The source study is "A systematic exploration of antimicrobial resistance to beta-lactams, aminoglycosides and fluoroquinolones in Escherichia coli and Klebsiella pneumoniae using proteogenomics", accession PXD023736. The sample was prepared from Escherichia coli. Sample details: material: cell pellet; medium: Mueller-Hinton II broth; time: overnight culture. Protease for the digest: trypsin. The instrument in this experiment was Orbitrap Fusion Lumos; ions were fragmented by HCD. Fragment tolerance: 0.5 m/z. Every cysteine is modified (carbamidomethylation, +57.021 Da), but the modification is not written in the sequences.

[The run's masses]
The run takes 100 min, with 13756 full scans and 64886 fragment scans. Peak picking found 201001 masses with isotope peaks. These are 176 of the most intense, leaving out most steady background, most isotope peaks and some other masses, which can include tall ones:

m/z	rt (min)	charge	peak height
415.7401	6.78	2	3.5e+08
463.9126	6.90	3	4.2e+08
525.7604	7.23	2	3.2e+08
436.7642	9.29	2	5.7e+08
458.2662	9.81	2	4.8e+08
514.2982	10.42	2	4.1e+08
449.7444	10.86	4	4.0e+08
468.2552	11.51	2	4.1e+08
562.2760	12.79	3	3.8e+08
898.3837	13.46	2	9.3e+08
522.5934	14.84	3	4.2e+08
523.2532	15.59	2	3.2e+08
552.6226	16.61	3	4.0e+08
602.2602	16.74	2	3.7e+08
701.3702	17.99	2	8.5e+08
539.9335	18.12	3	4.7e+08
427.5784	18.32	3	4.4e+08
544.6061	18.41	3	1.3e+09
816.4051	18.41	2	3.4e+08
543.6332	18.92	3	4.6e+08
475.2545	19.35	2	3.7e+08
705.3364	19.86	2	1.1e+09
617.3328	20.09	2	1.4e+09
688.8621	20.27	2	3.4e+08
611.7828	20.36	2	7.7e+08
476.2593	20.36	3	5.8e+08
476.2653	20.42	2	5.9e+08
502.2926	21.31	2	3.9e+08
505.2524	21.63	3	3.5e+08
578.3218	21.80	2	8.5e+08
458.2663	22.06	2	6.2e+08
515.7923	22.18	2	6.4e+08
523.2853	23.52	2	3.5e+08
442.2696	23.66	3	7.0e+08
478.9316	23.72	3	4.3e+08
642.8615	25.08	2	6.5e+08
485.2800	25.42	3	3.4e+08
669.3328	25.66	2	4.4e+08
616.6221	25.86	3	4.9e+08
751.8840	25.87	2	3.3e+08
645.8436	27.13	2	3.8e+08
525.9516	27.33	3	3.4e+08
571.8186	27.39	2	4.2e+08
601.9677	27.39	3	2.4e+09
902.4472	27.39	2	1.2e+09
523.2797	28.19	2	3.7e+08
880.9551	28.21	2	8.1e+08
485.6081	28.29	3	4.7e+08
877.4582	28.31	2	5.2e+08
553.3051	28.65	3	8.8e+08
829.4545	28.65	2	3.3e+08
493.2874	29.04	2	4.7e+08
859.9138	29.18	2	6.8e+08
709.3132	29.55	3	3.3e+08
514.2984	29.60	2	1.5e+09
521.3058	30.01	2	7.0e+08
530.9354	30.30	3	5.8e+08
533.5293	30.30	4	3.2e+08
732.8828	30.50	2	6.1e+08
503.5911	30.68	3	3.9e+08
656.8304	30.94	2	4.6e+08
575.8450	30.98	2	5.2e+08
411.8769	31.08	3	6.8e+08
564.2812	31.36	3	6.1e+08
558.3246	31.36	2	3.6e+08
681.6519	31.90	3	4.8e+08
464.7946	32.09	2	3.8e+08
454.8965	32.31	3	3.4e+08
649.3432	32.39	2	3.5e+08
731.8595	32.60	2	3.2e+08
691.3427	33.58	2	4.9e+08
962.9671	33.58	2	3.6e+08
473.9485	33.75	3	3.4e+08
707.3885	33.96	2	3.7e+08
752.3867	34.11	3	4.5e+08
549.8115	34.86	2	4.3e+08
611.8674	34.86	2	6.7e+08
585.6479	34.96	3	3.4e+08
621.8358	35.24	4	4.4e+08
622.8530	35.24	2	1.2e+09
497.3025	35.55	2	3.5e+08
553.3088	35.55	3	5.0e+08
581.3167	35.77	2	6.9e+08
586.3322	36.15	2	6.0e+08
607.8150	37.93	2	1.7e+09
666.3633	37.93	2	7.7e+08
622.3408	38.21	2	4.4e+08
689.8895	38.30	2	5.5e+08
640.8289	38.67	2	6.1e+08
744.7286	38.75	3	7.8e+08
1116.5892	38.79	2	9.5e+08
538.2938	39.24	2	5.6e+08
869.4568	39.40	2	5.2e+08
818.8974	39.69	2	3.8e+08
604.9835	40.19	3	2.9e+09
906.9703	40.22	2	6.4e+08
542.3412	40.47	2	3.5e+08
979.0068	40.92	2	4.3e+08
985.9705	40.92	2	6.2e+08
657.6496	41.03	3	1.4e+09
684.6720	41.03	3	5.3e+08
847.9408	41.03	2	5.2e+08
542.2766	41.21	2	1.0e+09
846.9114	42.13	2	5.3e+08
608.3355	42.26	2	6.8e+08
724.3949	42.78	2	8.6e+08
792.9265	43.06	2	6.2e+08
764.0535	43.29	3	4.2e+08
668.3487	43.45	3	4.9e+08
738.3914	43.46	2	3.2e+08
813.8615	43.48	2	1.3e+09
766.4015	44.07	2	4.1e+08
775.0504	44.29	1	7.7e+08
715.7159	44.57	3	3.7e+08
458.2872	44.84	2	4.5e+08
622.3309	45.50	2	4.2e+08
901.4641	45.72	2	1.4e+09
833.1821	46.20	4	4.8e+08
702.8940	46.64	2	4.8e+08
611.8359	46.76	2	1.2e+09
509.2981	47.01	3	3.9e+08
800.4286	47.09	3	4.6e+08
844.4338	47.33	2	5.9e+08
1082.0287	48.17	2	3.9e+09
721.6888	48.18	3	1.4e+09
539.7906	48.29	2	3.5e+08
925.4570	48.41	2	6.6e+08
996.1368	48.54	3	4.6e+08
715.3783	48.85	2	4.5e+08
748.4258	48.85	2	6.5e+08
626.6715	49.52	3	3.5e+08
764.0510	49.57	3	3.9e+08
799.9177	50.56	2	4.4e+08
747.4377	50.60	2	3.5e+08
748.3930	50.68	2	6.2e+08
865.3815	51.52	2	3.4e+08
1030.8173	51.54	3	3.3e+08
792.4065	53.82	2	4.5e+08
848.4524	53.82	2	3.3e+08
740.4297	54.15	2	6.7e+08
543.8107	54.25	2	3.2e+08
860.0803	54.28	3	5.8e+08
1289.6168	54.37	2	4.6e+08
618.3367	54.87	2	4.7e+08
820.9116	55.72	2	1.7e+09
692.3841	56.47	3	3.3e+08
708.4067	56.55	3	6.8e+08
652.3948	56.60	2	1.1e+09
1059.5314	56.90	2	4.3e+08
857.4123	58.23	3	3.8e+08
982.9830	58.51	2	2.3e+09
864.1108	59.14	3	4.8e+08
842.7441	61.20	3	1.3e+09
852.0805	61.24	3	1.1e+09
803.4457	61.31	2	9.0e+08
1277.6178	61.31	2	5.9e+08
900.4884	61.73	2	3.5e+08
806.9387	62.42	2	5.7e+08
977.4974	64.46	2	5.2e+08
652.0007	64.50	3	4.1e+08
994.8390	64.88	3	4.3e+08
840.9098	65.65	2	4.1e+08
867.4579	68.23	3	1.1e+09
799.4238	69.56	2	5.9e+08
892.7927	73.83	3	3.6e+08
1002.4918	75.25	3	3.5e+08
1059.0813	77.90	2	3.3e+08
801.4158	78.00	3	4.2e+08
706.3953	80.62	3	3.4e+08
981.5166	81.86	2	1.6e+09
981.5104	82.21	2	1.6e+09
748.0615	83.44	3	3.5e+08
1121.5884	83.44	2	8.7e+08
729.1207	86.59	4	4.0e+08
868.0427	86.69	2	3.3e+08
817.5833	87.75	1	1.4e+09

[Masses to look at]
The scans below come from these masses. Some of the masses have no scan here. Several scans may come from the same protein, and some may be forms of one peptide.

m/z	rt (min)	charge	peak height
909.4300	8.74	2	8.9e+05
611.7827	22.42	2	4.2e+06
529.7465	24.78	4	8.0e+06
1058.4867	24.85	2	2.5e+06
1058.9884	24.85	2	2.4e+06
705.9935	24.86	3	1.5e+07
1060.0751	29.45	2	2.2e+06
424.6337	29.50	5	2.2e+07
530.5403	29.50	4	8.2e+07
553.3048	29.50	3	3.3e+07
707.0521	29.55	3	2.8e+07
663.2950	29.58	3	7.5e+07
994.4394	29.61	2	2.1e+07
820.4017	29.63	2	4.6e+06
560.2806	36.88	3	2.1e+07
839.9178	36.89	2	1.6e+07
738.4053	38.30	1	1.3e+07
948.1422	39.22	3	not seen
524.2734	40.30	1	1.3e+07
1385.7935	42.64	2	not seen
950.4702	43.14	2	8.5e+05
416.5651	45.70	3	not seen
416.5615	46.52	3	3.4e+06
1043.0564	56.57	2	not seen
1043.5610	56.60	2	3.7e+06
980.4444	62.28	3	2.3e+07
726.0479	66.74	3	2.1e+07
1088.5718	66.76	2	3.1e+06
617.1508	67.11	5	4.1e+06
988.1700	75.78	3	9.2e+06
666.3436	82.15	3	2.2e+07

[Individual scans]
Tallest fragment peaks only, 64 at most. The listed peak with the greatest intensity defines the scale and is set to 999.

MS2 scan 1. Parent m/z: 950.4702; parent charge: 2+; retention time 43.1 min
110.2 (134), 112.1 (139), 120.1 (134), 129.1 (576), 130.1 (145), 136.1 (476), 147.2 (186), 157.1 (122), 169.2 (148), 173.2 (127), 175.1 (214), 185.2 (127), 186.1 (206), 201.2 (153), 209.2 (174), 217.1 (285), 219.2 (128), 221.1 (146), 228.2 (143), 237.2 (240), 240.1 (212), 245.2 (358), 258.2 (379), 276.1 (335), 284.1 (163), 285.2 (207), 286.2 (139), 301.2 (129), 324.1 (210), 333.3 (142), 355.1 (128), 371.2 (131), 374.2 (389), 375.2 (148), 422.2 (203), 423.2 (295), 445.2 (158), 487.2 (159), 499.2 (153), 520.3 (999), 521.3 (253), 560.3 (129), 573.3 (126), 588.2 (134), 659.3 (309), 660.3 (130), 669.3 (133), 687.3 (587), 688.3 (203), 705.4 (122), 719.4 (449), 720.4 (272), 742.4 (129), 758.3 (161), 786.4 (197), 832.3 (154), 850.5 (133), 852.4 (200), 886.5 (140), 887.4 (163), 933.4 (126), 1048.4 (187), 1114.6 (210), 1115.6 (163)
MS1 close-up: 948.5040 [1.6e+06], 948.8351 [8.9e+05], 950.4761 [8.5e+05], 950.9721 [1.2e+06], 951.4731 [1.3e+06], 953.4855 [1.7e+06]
Explained peaks: 120.1 imm(F) | 129.1 y(1)-H2O | 136.1 imm(Y) | 147.2 y(1) | 201.2 b(2) | 258.2 y(2)-H2O | 276.1 y(2) | 423.2 y(3) | 520.3 y(4) | 521.3 y(4) isotope | 659.3 a(6) | 669.3 b(6)-H2O | 687.3 b(6) | 705.4 y(6) | 758.3 a(7) | 786.4 b(7) | 850.5 y(14)++ | 852.4 y(7) | 933.4 b(8) | 1048.4 b(9) | 1114.6 y(9) | 1115.6 y(9) isotope
Peptide call: VTYGEHVFDFGKPFEK [high, 99%]

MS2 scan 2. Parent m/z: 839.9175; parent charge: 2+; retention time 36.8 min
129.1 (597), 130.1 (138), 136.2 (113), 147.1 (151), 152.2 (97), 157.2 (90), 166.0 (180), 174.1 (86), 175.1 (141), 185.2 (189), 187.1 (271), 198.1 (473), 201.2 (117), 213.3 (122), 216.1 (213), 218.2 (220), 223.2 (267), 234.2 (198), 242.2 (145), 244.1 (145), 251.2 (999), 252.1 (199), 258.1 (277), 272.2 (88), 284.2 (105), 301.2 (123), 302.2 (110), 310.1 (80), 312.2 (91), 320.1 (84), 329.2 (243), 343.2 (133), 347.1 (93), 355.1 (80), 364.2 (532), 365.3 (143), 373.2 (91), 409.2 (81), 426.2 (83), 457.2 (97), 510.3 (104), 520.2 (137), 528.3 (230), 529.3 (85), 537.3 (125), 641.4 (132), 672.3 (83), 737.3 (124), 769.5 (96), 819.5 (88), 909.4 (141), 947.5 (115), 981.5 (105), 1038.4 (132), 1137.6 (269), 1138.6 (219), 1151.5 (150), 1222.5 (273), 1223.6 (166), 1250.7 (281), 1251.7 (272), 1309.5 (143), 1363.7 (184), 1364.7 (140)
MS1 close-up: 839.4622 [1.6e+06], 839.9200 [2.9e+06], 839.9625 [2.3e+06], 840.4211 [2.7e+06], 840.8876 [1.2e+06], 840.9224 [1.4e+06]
Explained peaks: 129.1 y(1)-H2O | 147.1 y(1) | 198.1 b(3)-H2O | 216.1 b(3) | 218.2 y(2) | 301.2 a(4) | 329.2 b(4) | 347.1 y(3) | 457.2 b(5) | 510.3 b(6)-H2O | 520.2 y(4)-NH3 or y(9)++ | 528.3 b(6) | 529.3 b(6) isotope | 537.3 y(4) | 641.4 b(7) | 737.3 y(6) | 909.4 y(8) | 1038.4 y(9) | 1151.5 y(10) | 1222.5 y(11) | 1223.6 y(11) isotope
Peptide call: GSALKALEGDAEW(kyn)EAK [fairly high, 90%]

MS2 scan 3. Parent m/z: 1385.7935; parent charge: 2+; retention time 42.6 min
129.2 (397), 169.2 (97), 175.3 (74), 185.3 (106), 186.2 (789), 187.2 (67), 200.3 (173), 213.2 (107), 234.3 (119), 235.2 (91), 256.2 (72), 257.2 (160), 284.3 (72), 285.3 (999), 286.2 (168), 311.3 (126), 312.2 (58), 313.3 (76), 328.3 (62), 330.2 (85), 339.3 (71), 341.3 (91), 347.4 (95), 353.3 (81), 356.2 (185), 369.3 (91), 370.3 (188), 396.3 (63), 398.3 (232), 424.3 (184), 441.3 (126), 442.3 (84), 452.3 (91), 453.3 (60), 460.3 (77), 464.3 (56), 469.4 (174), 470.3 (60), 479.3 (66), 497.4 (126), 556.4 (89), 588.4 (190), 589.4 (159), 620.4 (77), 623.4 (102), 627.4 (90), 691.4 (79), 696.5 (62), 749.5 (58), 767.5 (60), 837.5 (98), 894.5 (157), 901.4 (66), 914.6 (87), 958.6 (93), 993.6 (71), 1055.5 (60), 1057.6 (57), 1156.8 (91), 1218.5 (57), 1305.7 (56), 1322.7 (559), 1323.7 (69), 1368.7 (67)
Explained peaks: 129.2 y(1)-H2O | 169.2 b(2)-NH3 | 186.2 b(2) | 234.3 y(2) | 257.2 a(3) | 285.3 b(3) | 330.2 y(3)-NH3 | 347.4 y(3) | 370.3 a(4) | 398.3 b(4) | 441.3 a(5) | 452.3 b(5)-NH3 | 460.3 y(4) | 469.4 b(5) | 470.3 b(5) isotope | 623.4 y(5) | 894.5 y(15)-H2O++
Peptide call: GQVLAKPGTIKPHTKFESEVYILSK [fairly high, 90%]

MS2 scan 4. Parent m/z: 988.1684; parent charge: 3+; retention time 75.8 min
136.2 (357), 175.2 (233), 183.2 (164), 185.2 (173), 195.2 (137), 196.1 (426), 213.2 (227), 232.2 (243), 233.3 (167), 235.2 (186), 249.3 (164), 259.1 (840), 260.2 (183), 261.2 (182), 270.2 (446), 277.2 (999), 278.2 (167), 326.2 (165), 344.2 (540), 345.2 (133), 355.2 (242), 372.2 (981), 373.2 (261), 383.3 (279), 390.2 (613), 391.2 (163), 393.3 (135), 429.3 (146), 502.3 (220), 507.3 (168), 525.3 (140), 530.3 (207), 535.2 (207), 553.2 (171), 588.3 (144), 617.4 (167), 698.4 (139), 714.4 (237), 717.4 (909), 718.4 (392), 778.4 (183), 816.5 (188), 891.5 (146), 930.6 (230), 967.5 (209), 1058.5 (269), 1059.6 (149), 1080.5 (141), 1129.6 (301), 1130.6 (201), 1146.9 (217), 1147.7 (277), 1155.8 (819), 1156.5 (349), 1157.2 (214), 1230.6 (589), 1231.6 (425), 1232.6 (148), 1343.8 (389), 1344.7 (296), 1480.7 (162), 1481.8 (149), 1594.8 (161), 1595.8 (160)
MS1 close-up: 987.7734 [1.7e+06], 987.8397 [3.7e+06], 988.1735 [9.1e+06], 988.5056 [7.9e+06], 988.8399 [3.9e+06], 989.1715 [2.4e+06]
Explained peaks: 136.2 imm(Y) | 175.2 y(1) | 259.1 b(2)-H2O | 277.2 b(2) | 372.2 b(3)-H2O | 373.2 b(3)-H2O isotope | 390.2 b(3) | 391.2 b(3) isotope | 393.3 y(3) | 525.3 a(4) | 530.3 y(9)++ | 535.2 b(4)-H2O | 553.2 b(4) | 717.4 y(6) | 718.4 y(6) isotope | 778.4 a(7) | 816.5 y(7) | 891.5 y(16)++ | 930.6 y(8) | 1155.8 y(21)++ | 1343.8 y(24)++
Peptide call: EM(ox)IYVPGDLFSVNHLTAQ(deam)NVPNLFAR [low, 45%]; or EM(ox)IYVPGDLFSVNHLTAQNVPNLFAR via the M+1 peak [very low, 30%]; or EM(ox)IYVPGDLFSVN(deam)HLTAQNVPNLFAR [very low, 15%]; or EM(ox)IYVPGDLFSVNHLTAQN(deam)VPNLFAR [very low, 10%]

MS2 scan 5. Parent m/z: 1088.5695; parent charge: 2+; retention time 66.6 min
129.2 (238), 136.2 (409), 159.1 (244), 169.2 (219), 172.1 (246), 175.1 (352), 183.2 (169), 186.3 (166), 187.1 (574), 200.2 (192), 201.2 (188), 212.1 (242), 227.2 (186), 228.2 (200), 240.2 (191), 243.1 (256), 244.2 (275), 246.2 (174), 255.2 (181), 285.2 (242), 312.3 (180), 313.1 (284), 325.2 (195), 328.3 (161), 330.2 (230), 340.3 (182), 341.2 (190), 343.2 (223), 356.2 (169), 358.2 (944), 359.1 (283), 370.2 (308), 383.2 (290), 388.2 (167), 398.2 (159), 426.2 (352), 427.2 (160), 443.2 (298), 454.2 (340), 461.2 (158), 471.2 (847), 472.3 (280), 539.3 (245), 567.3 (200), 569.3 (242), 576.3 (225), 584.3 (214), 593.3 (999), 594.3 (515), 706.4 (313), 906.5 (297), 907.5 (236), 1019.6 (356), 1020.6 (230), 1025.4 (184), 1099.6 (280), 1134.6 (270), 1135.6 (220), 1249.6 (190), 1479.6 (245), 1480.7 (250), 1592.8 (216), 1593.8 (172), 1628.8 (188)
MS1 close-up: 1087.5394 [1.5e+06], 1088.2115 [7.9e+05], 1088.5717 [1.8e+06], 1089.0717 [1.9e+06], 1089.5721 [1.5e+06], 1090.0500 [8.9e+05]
Explained peaks: 159.1 a(2) | 169.2 b(2)-H2O | 175.1 y(1) | 187.1 b(2) | 244.2 b(3) | 246.2 y(2) | 330.2 a(4) | 341.2 b(4)-NH3 | 358.2 b(4) | 359.1 b(4) isotope | 383.2 y(3) | 443.2 a(5) | 454.2 b(5)-NH3 | 471.2 b(5) | 472.3 b(5) isotope | 567.3 b(6)-NH3 | 576.3 y(5)-NH3 | 584.3 b(6) | 593.3 y(5) | 594.3 y(5) isotope | 706.4 y(6) | 906.5 y(8) | 1019.6 y(9) | 1020.6 y(9) isotope | 1025.4 b(10)-NH3 | 1134.6 y(10) | 1135.6 y(10) isotope | 1249.6 y(11) | 1479.6 y(13) | 1480.7 y(13) isotope | 1592.8 y(14) | 1593.8 y(14) isotope
Peptide call: DAGNIIIDDDDISLLPLHAR [high, 99%]

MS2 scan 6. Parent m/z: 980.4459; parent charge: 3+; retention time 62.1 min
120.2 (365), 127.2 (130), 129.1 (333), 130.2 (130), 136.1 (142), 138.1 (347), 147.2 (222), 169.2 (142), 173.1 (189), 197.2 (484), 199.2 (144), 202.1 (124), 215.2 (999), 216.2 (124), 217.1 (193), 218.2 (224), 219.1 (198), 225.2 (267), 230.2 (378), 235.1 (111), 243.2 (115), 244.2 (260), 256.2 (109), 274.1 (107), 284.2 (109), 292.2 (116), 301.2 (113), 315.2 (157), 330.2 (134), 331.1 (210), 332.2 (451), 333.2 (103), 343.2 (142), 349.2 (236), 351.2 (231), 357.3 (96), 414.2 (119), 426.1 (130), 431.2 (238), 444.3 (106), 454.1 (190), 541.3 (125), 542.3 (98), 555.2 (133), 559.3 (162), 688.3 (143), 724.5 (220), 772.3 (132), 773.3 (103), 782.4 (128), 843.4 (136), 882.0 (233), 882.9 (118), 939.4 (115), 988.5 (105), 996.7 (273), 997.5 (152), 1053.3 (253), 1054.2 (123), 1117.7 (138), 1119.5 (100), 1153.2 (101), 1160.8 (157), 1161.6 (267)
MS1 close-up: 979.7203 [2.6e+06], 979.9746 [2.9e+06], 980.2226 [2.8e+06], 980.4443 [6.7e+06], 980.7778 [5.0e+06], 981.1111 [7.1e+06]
Explained peaks: 120.2 imm(F) | 129.1 y(1)-H2O | 147.2 y(1) | 215.2 a(2) | 218.2 y(2) | 225.2 b(2)-H2O | 243.2 b(2) | 315.2 y(3)-NH3 | 332.2 y(3) | 431.2 y(4) | 444.3 a(5) | 541.3 y(5)-H2O | 559.3 y(5) | 688.3 y(6) or b(7)-H2O | 724.5 y(12)++ | 882.0 y(15)++ | 939.4 y(16)++ | 996.7 y(17)++ | 1053.3 y(18)++ | 1117.7 y(19)++ or b(20)-H2O++ | 1119.5 y(9)
Peptide call: EIGN(deam)GFSELNDAEDQAERFQEQVNAK [medium, 70%]; or EIGNGFSELN(deam)DAEDQAERFQEQVNAK [very low, 20%]; or EIGNGFSELNDAEDQAERFQEQVNAK via the M+1 peak [very low, 5%]

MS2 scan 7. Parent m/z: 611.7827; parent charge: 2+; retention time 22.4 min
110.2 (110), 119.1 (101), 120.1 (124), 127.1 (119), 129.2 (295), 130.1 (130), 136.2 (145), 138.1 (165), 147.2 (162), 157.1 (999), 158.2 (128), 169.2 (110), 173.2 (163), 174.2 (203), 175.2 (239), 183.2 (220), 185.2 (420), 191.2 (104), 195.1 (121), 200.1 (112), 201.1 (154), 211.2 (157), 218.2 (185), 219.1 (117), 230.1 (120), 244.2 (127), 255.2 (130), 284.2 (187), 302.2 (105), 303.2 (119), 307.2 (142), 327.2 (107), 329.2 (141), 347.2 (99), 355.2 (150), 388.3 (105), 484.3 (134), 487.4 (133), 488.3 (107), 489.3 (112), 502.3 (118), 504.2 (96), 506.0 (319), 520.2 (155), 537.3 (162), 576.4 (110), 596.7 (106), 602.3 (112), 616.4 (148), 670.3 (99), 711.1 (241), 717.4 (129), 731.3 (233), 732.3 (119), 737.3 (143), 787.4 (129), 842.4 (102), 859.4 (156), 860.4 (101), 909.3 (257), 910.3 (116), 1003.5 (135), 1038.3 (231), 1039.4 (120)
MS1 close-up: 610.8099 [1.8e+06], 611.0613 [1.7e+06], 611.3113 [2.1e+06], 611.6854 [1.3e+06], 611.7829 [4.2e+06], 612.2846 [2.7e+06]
Relative to scan 2, the neutral mass is about 456.27 Da lighter. The peaks in common include scan 2's y(1), y(2), y(3), y(4), y(6), y(8) and y(9). Moved by the same mass: scan 2's b(7) to 185.2 (b(2) here).
Explained peaks: 129.2 y(1)-H2O | 147.2 y(1) | 157.1 a(2) | 185.2 b(2) | 200.1 y(2)-H2O | 201.1 y(2)-NH3 | 218.2 y(2) | 329.2 y(3)-H2O | 347.2 y(3) | 537.3 y(4) | 576.4 y(10)++ | 737.3 y(6) | 909.3 y(8) | 910.3 y(8) isotope | 1038.3 y(9) | 1039.4 y(9) isotope
Peptide call: ALEGDAEW(kyn)EAK [fairly high, 90%]

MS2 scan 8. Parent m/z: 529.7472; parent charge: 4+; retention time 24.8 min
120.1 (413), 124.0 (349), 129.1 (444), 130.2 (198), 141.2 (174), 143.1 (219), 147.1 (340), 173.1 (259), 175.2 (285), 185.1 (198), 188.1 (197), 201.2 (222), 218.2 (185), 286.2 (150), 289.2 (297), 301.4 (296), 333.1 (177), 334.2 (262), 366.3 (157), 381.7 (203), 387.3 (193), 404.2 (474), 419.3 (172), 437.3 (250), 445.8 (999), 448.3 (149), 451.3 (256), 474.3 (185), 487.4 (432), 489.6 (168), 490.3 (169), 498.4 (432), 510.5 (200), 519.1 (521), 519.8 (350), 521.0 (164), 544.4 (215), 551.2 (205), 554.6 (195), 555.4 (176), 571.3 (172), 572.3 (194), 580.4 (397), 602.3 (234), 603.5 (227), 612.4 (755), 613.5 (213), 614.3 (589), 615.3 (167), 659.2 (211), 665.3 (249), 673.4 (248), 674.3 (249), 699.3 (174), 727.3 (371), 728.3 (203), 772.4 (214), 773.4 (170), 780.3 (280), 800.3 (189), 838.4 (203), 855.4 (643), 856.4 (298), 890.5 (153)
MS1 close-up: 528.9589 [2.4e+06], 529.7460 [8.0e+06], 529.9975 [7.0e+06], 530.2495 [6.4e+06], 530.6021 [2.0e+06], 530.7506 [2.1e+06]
Explained peaks: 120.1 imm(F) | 129.1 y(1)-H2O | 147.1 y(1) | 218.2 y(2) | 289.2 y(3) | 404.2 y(4) | 445.8 b(7)++ | 448.3 b(3) | 519.1 b(8)++ | 551.2 y(5) | 612.4 b(10)++ | 665.3 y(6) | 674.3 b(5) | 780.3 y(7) | 890.5 b(7)
Peptide call: KYRPETDM(ox)ADLDNFDAAK [high, 99%]

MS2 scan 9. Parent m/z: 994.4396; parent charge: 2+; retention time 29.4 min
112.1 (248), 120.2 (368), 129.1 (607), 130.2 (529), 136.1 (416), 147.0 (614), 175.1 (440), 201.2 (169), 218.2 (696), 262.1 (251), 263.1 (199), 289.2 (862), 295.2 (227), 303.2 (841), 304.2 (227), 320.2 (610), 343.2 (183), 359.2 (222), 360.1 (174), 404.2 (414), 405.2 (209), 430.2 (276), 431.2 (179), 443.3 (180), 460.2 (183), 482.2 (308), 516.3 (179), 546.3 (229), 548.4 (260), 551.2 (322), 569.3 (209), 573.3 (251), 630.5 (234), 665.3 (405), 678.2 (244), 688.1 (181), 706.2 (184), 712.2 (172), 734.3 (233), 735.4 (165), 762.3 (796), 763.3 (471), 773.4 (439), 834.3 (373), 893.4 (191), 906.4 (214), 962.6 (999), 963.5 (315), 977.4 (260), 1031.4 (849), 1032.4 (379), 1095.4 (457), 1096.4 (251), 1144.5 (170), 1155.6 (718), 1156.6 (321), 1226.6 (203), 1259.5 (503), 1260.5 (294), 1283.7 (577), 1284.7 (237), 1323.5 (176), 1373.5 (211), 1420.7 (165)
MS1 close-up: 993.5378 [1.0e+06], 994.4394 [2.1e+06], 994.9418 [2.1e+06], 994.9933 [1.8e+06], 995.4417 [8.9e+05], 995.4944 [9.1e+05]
Against scan 8, this peptide measures about 128.10 Da lighter. The peaks in common include scan 8's y(1), y(2), y(3), y(4), y(5) and y(6). Moved by the same mass, divided by the ion's charge: scan 8's b(3) to 320.2 (b(2) here), b(5) to 546.3 (b(4) here), b(7) to 762.3 (b(6) here), b(10)++ to 548.4 (b(9)++ here).
Explained peaks: 120.2 imm(F) | 129.1 y(1)-H2O | 147.0 y(1) | 218.2 y(2) | 289.2 y(3) | 303.2 b(2)-NH3 | 320.2 b(2) | 404.2 y(4) | 546.3 b(4) | 548.4 b(9)++ | 551.2 y(5) | 665.3 y(6) | 734.3 a(6) | 762.3 b(6) | 763.3 b(6) isotope | 893.4 y(8) | 1095.4 b(9) | 1096.4 b(9) isotope | 1226.6 y(11) | 1323.5 b(11)
Peptide call: YRPETDM(ox)ADLDNFDAAK [high, 99%]

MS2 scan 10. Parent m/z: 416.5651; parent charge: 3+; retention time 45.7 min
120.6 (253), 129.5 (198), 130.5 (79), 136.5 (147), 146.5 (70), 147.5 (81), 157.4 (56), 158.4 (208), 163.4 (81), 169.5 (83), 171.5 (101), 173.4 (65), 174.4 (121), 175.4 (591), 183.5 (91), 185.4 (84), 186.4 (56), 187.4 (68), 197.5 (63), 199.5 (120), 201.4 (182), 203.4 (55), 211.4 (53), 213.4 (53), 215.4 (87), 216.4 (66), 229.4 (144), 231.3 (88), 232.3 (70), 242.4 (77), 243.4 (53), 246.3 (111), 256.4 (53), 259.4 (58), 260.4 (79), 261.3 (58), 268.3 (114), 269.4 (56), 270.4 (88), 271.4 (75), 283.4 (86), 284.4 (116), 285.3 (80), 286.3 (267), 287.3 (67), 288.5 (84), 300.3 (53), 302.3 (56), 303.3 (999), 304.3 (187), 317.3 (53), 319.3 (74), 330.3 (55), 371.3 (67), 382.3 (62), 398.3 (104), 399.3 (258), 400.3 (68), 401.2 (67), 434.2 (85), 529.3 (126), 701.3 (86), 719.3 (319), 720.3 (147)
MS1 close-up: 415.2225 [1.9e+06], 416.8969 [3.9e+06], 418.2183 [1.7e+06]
Explained peaks: 175.4 y(1) | 246.3 y(2) | 286.3 y(3)-NH3 | 302.3 b(2)-NH3 | 303.3 y(3) | 319.3 b(2) | 398.3 y(4)-H2O | 434.2 b(3) | 529.3 y(5) or b(4)-H2O | 701.3 y(7) or b(6)-H2O | 719.3 b(6) | 720.3 b(6) isotope
Peptide call: KW(kyn)DLGDIIGAR [fairly high, 85%]

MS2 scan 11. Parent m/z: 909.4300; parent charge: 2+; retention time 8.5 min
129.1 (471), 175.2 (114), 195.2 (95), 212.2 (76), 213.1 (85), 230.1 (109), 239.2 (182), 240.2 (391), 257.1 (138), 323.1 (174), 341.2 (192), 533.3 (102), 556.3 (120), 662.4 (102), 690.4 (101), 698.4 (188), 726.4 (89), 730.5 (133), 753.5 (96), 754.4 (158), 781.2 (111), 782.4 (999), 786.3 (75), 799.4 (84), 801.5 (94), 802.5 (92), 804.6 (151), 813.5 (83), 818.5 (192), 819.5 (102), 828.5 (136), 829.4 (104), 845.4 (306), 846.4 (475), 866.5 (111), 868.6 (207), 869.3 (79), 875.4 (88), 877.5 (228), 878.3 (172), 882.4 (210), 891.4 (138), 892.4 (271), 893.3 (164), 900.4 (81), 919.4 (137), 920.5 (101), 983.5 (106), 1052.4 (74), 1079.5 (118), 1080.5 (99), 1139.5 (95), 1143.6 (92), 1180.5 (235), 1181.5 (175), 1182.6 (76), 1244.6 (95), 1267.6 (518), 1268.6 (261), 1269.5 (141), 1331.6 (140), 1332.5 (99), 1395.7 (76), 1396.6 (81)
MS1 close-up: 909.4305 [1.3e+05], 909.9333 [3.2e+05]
Explained peaks: 129.1 y(1)-H2O | 213.1 b(2)-H2O | 341.2 b(3)-H2O | 556.3 b(5)-H2O | 726.4 y(5) | 730.5 y(12)++ | 818.5 b(7)-NH3 | 819.5 b(7)-NH3 isotope | 882.4 y(7) | 900.4 precursor-H2O++ | 919.4 b(8)-NH3 | 920.5 b(8)-NH3 isotope | 983.5 y(8) | 1143.6 y(9) | 1244.6 y(10) | 1331.6 y(11) | 1332.5 y(11) isotope
Peptide call: ETQKSTCTGVEM(ox)FRK [fairly high, 90%]

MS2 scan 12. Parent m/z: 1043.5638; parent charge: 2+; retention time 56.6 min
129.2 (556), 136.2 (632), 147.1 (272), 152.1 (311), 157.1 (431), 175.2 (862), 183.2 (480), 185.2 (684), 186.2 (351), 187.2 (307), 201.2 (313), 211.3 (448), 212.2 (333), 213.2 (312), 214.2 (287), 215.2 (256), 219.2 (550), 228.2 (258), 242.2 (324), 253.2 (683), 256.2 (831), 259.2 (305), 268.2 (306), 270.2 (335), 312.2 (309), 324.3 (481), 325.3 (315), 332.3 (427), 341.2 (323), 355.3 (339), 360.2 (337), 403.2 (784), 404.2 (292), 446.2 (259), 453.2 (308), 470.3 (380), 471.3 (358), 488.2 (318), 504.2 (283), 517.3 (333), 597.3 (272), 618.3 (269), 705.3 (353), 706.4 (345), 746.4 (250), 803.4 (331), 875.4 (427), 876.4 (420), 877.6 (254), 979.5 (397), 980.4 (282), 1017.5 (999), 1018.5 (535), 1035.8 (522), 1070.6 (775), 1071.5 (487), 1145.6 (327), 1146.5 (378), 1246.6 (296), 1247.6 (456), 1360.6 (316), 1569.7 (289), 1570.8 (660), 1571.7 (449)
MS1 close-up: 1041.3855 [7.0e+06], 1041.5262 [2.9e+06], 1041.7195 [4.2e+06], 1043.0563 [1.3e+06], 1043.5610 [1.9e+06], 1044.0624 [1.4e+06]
Explained peaks: 157.1 a(2) or y(1)-H2O | 175.2 y(1) | 185.2 b(2) | 228.2 a(3) or y(2)-H2O | 256.2 b(3) | 403.2 b(4) | 404.2 b(4) isotope | 488.2 y(11)++ or a(5) | 504.2 y(5) | 618.3 y(7) | 705.3 y(8) | 875.4 y(10) | 979.5 b(10)-H2O | 980.4 b(10)-H2O isotope | 1145.6 y(13) | 1246.6 y(14) | 1569.7 y(17)
Peptide call: AIAM(ox)LPILTGNVGISGGNSGAR via the M+1 peak [medium, 75%]; or AIAM(ox)LPILTGN(deam)VGISGGNSGAR [very low, 20%]
Deamidation and a 13C precursor both add about 1 Da.

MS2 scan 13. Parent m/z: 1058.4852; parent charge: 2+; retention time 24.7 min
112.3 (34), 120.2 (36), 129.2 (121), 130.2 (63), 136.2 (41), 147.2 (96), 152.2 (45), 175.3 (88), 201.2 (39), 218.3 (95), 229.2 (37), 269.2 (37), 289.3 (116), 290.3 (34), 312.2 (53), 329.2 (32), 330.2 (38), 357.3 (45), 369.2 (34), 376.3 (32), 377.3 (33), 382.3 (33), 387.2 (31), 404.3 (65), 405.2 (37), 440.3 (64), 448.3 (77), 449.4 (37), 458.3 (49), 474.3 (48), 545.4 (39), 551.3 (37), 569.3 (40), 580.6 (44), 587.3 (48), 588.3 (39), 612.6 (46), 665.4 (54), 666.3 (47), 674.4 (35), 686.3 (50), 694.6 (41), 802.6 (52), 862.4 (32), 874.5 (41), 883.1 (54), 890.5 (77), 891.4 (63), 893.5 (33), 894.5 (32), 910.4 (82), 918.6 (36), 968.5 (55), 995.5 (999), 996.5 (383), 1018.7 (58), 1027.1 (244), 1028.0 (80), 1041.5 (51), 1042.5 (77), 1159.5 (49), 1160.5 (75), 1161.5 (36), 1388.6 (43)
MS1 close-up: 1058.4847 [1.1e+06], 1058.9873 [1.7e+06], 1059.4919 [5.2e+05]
The same neutral mass as scan 8, at another charge and at about the same time. Shared peaks include that scan's b(5), b(7), y(1), y(2), y(3), y(4), y(5) and y(6).
Explained peaks: 120.2 imm(F) | 129.2 y(1)-H2O | 136.2 imm(Y) | 147.2 y(1) | 201.2 y(2)-NH3 | 218.3 y(2) | 289.3 y(3) | 387.2 y(4)-NH3 | 404.3 y(4) | 448.3 b(3) | 545.4 b(4) | 551.3 y(5) | 665.4 y(6) | 674.4 b(5) | 862.4 a(7) | 890.5 b(7) | 893.5 y(8)
Peptide call: KYRPETDM(ox)ADLDNFDAAK [high, 99%]

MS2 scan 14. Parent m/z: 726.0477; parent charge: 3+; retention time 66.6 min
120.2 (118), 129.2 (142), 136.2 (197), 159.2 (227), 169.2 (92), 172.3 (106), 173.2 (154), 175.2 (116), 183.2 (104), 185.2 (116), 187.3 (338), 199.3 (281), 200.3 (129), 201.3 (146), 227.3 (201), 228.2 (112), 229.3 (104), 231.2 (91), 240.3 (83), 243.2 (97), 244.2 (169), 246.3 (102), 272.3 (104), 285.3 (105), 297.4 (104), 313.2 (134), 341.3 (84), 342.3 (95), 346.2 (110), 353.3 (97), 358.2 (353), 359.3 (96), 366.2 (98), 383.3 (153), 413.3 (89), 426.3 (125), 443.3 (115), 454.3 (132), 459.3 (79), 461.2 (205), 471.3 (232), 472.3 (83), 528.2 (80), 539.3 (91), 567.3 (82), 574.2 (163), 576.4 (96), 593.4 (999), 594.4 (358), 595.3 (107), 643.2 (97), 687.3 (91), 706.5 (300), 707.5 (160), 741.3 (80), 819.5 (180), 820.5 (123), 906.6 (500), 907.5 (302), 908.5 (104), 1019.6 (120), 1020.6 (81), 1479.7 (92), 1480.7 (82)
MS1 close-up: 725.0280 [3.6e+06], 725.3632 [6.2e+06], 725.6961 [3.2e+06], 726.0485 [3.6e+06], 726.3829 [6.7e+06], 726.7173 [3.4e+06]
Same neutral mass as scan 5, in a different charge state and at about the same time. The peaks in common include that scan's y(1), y(2), y(3), y(5), y(6), y(8), y(9) and y(13).
Explained peaks: 175.2 y(1) | 187.3 b(2) | 244.2 b(3) | 246.3 y(2) | 297.4 y(5)++ | 358.2 b(4) | 359.3 b(4) isotope | 366.2 y(3)-NH3 | 383.3 y(3) | 443.3 a(5) | 471.3 b(5) | 472.3 b(5) isotope | 567.3 b(6)-NH3 | 576.4 y(5)-NH3 | 593.4 y(5) | 594.4 y(5) isotope | 706.5 y(6) | 707.5 y(6) isotope | 819.5 y(7) | 820.5 y(7) isotope | 906.6 y(8) | 907.5 y(8) isotope | 1019.6 y(9) | 1020.6 y(9) isotope | 1479.7 y(13) | 1480.7 y(13) isotope
Peptide call: DAGNIIIDDDDISLLPLHAR [high, 99%]

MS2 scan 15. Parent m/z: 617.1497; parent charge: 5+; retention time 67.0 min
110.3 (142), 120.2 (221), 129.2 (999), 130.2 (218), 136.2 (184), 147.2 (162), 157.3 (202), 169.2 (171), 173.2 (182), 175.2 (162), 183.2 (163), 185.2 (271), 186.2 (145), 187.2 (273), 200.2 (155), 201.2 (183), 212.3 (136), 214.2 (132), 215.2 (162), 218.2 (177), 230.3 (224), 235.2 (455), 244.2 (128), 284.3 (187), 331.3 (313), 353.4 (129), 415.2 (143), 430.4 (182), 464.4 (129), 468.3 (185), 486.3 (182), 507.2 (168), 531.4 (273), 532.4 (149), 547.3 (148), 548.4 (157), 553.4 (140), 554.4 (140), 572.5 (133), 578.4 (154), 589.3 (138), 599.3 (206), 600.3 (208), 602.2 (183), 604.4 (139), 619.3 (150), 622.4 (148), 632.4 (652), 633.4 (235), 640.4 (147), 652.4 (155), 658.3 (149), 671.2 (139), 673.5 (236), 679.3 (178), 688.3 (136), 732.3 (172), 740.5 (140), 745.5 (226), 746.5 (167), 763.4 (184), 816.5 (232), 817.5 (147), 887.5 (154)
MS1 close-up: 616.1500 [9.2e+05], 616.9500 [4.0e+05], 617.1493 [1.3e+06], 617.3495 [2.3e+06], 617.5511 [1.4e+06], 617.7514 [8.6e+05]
Explained peaks: 129.2 y(1)-H2O | 147.2 y(1) | 218.2 y(2) | 331.3 y(3) | 430.4 y(4) | 464.4 b(4) | 531.4 y(5) | 632.4 y(6) | 633.4 y(6) isotope | 745.5 y(7) | 816.5 y(8) | 817.5 y(8) isotope | 887.5 y(9)
Peptide call: TKPHVNVGTIGHVDHGKTTLTAAITTVLAK via the M+1 peak [low, 50%]; or TKPHVN(deam)VGTIGHVDHGKTTLTAAITTVLAK [very low, 35%]
Deamidation and a 13C precursor both add about 1 Da.

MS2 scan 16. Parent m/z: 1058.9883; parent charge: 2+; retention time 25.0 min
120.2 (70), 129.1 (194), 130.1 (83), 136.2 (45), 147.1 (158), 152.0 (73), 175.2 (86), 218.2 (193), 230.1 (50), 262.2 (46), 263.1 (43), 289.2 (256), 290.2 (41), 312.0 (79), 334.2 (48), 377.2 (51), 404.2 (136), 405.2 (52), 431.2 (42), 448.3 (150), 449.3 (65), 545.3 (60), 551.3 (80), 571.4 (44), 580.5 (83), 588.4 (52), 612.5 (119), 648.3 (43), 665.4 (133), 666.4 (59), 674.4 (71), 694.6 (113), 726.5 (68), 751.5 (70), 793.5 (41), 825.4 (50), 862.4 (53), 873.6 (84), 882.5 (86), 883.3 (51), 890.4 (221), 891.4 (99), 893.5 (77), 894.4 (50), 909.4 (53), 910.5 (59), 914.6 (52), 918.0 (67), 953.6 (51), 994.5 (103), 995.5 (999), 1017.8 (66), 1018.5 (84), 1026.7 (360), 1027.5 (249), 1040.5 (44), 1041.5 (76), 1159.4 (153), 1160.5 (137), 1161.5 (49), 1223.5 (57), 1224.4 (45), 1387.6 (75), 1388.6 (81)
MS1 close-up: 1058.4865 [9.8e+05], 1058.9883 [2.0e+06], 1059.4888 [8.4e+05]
Explained peaks: 120.2 imm(F) | 129.1 y(1)-H2O | 136.2 imm(Y) | 147.1 y(1) | 218.2 y(2) | 289.2 y(3) | 404.2 y(4) | 405.2 y(4) isotope | 431.2 b(3)-NH3 | 448.3 b(3) | 545.3 b(4) | 551.3 y(5) | 612.5 b(10)++ | 648.3 y(6)-NH3 | 665.4 y(6) | 666.4 y(6) isotope | 674.4 b(5) | 862.4 a(7) | 890.4 b(7) | 891.4 b(7) isotope | 893.5 y(8) | 894.4 y(8) isotope | 994.5 y(17)++ | 1223.5 b(10) | 1224.4 b(10) isotope
Peptide call: KYRPETDM(ox)ADLDNFDAAK via the M+1 peak [high, 99%]

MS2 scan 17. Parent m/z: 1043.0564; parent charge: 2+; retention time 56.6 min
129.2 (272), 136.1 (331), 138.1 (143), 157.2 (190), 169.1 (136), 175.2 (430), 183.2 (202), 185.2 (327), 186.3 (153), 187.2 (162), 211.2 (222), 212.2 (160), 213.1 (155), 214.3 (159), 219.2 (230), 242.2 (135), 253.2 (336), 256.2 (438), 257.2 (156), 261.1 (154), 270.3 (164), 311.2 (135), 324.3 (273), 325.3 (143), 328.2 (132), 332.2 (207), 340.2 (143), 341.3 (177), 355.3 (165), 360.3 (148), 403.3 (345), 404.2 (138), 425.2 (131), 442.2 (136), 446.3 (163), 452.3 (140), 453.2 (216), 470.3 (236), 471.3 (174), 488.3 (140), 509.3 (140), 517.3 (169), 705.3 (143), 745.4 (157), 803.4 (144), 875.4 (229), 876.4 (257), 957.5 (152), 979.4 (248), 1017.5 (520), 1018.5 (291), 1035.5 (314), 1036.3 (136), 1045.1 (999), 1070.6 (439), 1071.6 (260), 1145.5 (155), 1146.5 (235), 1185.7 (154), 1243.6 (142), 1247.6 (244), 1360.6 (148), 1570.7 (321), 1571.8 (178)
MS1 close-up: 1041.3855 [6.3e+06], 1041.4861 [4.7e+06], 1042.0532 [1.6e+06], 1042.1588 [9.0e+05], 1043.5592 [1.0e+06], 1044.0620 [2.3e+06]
Explained peaks: 157.2 a(2) or y(1)-H2O | 175.2 y(1) | 185.2 b(2) | 256.2 b(3) | 403.3 b(4) | 488.3 a(5) or y(11)++ | 705.3 y(8) | 875.4 y(10) | 957.5 y(11)-NH3 | 1145.5 y(13)
Peptide call: AIAM(ox)LPILTGNVGISGGNSGAR [fairly high, 90%]

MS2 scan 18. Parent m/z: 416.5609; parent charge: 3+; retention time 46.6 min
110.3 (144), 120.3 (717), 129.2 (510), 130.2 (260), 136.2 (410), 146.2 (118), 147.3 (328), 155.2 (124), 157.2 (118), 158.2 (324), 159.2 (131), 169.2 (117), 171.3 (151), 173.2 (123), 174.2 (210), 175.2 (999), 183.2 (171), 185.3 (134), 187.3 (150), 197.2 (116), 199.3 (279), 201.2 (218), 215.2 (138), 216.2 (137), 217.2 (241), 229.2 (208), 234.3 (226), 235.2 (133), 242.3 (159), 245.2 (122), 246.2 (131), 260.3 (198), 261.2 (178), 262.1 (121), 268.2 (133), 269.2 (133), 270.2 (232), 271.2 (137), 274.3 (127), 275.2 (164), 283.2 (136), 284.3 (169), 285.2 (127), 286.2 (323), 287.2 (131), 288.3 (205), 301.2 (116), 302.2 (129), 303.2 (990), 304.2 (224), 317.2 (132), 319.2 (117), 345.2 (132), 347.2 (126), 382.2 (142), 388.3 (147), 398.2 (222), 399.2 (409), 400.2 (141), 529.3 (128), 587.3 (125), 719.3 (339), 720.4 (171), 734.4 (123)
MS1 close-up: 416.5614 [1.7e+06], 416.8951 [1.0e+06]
Same precursor as scan 10. Recurring here: scan 10's b(2), b(6), y(1), y(2) and y(3).
Explained peaks: 175.2 y(1) | 246.2 y(2) | 274.3 b(4)++ | 301.2 b(2)-H2O | 303.2 y(3) | 319.2 b(2) | 529.3 y(5) or b(4)-H2O | 719.3 b(6) | 720.4 b(6) isotope
Peptide call: KW(kyn)DLGDIIGAR [fairly high, 90%]

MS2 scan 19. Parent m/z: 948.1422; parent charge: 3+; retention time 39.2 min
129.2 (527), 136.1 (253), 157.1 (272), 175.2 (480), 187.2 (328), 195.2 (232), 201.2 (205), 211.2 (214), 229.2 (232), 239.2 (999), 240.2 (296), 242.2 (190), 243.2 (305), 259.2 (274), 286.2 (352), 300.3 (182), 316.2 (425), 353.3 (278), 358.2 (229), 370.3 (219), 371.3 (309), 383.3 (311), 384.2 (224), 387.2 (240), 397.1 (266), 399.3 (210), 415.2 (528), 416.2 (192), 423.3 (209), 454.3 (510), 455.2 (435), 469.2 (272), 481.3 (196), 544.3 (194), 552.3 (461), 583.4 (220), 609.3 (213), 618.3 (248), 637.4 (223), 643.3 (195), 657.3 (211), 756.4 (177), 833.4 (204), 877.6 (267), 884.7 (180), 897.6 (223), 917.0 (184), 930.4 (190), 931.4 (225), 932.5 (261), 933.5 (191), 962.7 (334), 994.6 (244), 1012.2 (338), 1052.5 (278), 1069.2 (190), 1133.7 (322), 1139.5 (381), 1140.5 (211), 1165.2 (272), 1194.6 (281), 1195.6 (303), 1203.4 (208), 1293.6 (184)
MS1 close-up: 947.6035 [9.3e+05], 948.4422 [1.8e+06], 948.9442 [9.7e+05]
Explained peaks: 129.2 a(2) | 157.1 b(2) | 175.2 y(1) | 286.2 b(3) | 387.2 a(4) | 397.1 b(4)-H2O | 415.2 b(4) | 416.2 b(4) isotope | 469.2 y(3) | 643.3 b(6) | 756.4 b(7) or b(14)++ | 994.6 y(17)++ or b(18)++ | 1165.2 y(20)++ | 1203.4 y(10)
Peptide call: VGEEVEIVGIKETQKSTCTGVEM(ox)FR [fairly high, 90%]

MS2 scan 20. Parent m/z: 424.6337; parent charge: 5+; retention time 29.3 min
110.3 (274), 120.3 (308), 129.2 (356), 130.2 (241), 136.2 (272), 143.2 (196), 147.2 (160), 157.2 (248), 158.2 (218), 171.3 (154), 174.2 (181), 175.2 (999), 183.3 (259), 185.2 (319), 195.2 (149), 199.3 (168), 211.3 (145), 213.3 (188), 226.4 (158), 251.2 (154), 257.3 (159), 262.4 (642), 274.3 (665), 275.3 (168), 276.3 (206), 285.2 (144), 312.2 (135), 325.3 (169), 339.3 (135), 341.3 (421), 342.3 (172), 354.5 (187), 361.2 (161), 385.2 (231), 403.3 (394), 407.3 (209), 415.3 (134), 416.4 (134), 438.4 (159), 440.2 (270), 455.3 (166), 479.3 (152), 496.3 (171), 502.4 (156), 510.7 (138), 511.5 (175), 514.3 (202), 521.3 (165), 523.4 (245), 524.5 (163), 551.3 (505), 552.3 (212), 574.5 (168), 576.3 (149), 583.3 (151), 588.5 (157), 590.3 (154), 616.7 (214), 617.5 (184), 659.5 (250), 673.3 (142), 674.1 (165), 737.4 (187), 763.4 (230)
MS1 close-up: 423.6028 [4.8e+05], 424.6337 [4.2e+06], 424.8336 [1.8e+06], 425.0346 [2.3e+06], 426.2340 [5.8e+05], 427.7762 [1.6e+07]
Explained peaks: 110.3 imm(H) | 120.3 imm(F) | 171.3 b(3)++ | 175.2 y(1) | 185.2 b(2) | 274.3 y(2) | 276.3 b(5)++ | 341.3 b(3) | 403.3 y(3) | 438.4 b(4) | 514.3 y(4)-NH3 | 551.3 b(5) | 552.3 b(5) isotope | 588.5 b(10)++ | 737.4 b(13)++
Peptide call: ALRPLPDKFHGLQDQEVR [high, 99%]

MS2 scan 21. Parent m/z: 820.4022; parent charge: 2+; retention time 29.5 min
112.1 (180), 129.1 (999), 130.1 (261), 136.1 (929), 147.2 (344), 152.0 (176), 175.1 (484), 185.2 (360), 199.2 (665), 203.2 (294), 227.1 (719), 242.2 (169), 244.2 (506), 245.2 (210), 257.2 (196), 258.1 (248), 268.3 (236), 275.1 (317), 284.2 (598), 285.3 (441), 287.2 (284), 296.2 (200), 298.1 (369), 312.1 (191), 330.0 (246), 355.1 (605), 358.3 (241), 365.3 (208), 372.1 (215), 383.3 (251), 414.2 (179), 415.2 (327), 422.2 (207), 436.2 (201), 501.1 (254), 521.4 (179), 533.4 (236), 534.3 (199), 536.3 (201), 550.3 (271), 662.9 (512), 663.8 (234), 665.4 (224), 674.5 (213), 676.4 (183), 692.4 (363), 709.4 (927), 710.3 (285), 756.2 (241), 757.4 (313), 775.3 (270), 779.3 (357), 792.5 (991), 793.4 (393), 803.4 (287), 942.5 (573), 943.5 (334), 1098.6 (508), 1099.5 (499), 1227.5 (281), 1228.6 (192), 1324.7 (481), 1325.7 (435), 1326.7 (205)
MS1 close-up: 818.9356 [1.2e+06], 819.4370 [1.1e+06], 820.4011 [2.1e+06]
Explained peaks: 129.1 y(1)-H2O | 136.1 imm(Y) | 147.2 y(1) | 175.1 a(2) | 203.2 b(2) | 257.2 y(2)-H2O | 258.1 y(2)-NH3 | 275.1 y(2) | 298.1 b(3)-H2O | 422.2 y(3) | 521.4 y(8)++ | 533.4 y(4)-NH3 | 550.3 y(4) | 662.9 y(11)++ | 665.4 y(5) | 779.3 y(6) | 942.5 y(7) | 943.5 y(7) isotope | 1098.6 y(9) | 1227.5 y(10) | 1228.6 y(10) isotope | 1324.7 y(11) | 1325.7 y(11) isotope
Peptide call: DSLPEGVYNDQFKK [high, 99%]

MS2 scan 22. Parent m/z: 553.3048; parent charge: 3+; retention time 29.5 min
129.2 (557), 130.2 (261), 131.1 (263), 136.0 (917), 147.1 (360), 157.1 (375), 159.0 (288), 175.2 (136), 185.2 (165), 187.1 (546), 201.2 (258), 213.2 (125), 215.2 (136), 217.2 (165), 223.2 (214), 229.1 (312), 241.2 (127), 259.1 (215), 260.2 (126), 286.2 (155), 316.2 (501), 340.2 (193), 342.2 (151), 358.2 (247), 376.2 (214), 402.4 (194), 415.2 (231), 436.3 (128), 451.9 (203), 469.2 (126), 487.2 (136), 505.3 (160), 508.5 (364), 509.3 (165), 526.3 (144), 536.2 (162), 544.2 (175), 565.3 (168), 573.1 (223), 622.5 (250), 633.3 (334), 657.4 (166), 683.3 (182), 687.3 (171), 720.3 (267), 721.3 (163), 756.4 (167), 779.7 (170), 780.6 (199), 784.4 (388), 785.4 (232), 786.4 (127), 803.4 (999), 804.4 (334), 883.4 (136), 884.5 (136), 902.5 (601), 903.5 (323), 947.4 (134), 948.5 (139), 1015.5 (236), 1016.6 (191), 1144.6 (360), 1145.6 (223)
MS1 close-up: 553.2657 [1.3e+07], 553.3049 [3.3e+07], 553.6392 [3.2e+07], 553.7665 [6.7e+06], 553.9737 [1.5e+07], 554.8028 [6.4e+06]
Compared with scan 19, the neutral mass is about 1184.51 Da lighter. The peaks in common include that scan's b(2), b(3) and b(4). Moved by the same mass, divided by the ion's charge: scan 19's y(20)++ to 573.1 (y(10)++ here).
Explained peaks: 129.2 a(2) or y(1)-H2O | 147.1 y(1) | 157.1 b(2) | 286.2 b(3) | 358.2 y(3)-H2O | 376.2 y(3) | 402.4 y(7)++ | 415.2 b(4) | 451.9 y(8)++ | 487.2 y(4)-H2O | 505.3 y(4) | 508.5 y(9)++ | 573.1 y(10)++ | 622.5 y(11)++ | 633.3 y(5) | 687.3 y(12)++ | 756.4 b(7) or b(14)++ | 803.4 y(7) | 804.4 y(7) isotope | 902.5 y(8) | 903.5 y(8) isotope | 1015.5 y(9) | 1016.6 y(9) isotope | 1144.6 y(10) | 1145.6 y(10) isotope
Peptide call: VGEEVEIVGIKETQK [high, 99%]

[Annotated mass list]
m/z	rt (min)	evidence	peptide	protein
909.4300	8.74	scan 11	ETQKSTCTGVEM(ox)FRK	tufA
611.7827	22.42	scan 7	ALEGDAEW(kyn)EAK	tufA
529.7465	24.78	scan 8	KYRPETDM(ox)ADLDNFDAAK	lysU
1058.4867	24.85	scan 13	KYRPETDM(ox)ADLDNFDAAK	lysU
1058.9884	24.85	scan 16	KYRPETDM(ox)ADLDNFDAAK via the M+1 peak	lysU
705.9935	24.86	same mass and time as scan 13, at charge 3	KYRPETDM(ox)ADLDNFDAAK	lysU
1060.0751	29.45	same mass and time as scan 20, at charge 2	ALRPLPDKFHGLQDQEVR	lysU
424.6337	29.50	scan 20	ALRPLPDKFHGLQDQEVR	lysU
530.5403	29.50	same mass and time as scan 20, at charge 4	ALRPLPDKFHGLQDQEVR	lysU
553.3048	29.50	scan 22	VGEEVEIVGIKETQK	tufA
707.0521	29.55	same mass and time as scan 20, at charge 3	ALRPLPDKFHGLQDQEVR	lysU
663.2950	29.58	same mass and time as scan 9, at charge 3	YRPETDM(ox)ADLDNFDAAK	lysU
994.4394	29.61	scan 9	YRPETDM(ox)ADLDNFDAAK	lysU
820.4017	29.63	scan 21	DSLPEGVYNDQFKK	lysU
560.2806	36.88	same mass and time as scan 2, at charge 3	GSALKALEGDAEW(kyn)EAK	tufA
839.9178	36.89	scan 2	GSALKALEGDAEW(kyn)EAK	tufA
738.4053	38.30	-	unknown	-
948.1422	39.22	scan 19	VGEEVEIVGIKETQKSTCTGVEM(ox)FR	tufA
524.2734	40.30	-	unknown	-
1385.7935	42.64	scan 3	GQVLAKPGTIKPHTKFESEVYILSK	tufA
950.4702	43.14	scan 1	VTYGEHVFDFGKPFEK	lysU
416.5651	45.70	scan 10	KW(kyn)DLGDIIGAR	lysU
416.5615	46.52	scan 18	KW(kyn)DLGDIIGAR	lysU
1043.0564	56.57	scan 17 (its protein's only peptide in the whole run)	AIAM(ox)LPILTGNVGISGGNSGAR	ynfE (rests on one peptide)
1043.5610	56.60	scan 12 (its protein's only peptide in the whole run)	AIAM(ox)LPILTGNVGISGGNSGAR via the M+1 peak (uncertain)	ynfE (rests on one peptide)
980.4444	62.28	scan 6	EIGN(deam)GFSELNDAEDQAERFQEQVNAK (modification uncertain)	lysU
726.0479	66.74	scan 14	DAGNIIIDDDDISLLPLHAR	lptB
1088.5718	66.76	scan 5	DAGNIIIDDDDISLLPLHAR	lptB
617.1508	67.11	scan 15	TKPHVNVGTIGHVDHGKTTLTAAITTVLAK via the M+1 peak (uncertain)	tufA
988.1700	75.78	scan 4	EM(ox)IYVPGDLFSVNHLTAQ(deam)NVPNLFAR (modification uncertain)	psd
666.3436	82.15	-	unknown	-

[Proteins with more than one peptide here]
- Scans 1, 6, 8, 9, 10, 13, 16, 18, 20 and 21: 7 peptides of Lysine--tRNA ligase, heat inducible (lysU, P0A8N6). These scans cover residues 102-125, 149-166, 311-326, 335-352 and 422-447 of its 505 residues.
- Scans 2, 3, 7, 11, 15, 19 and 22: 7 peptides of Elongation factor Tu (tufA, P0A6N3). These scans cover residues 9-38, 173-188, 239-264 and 290-314 of its 394 residues.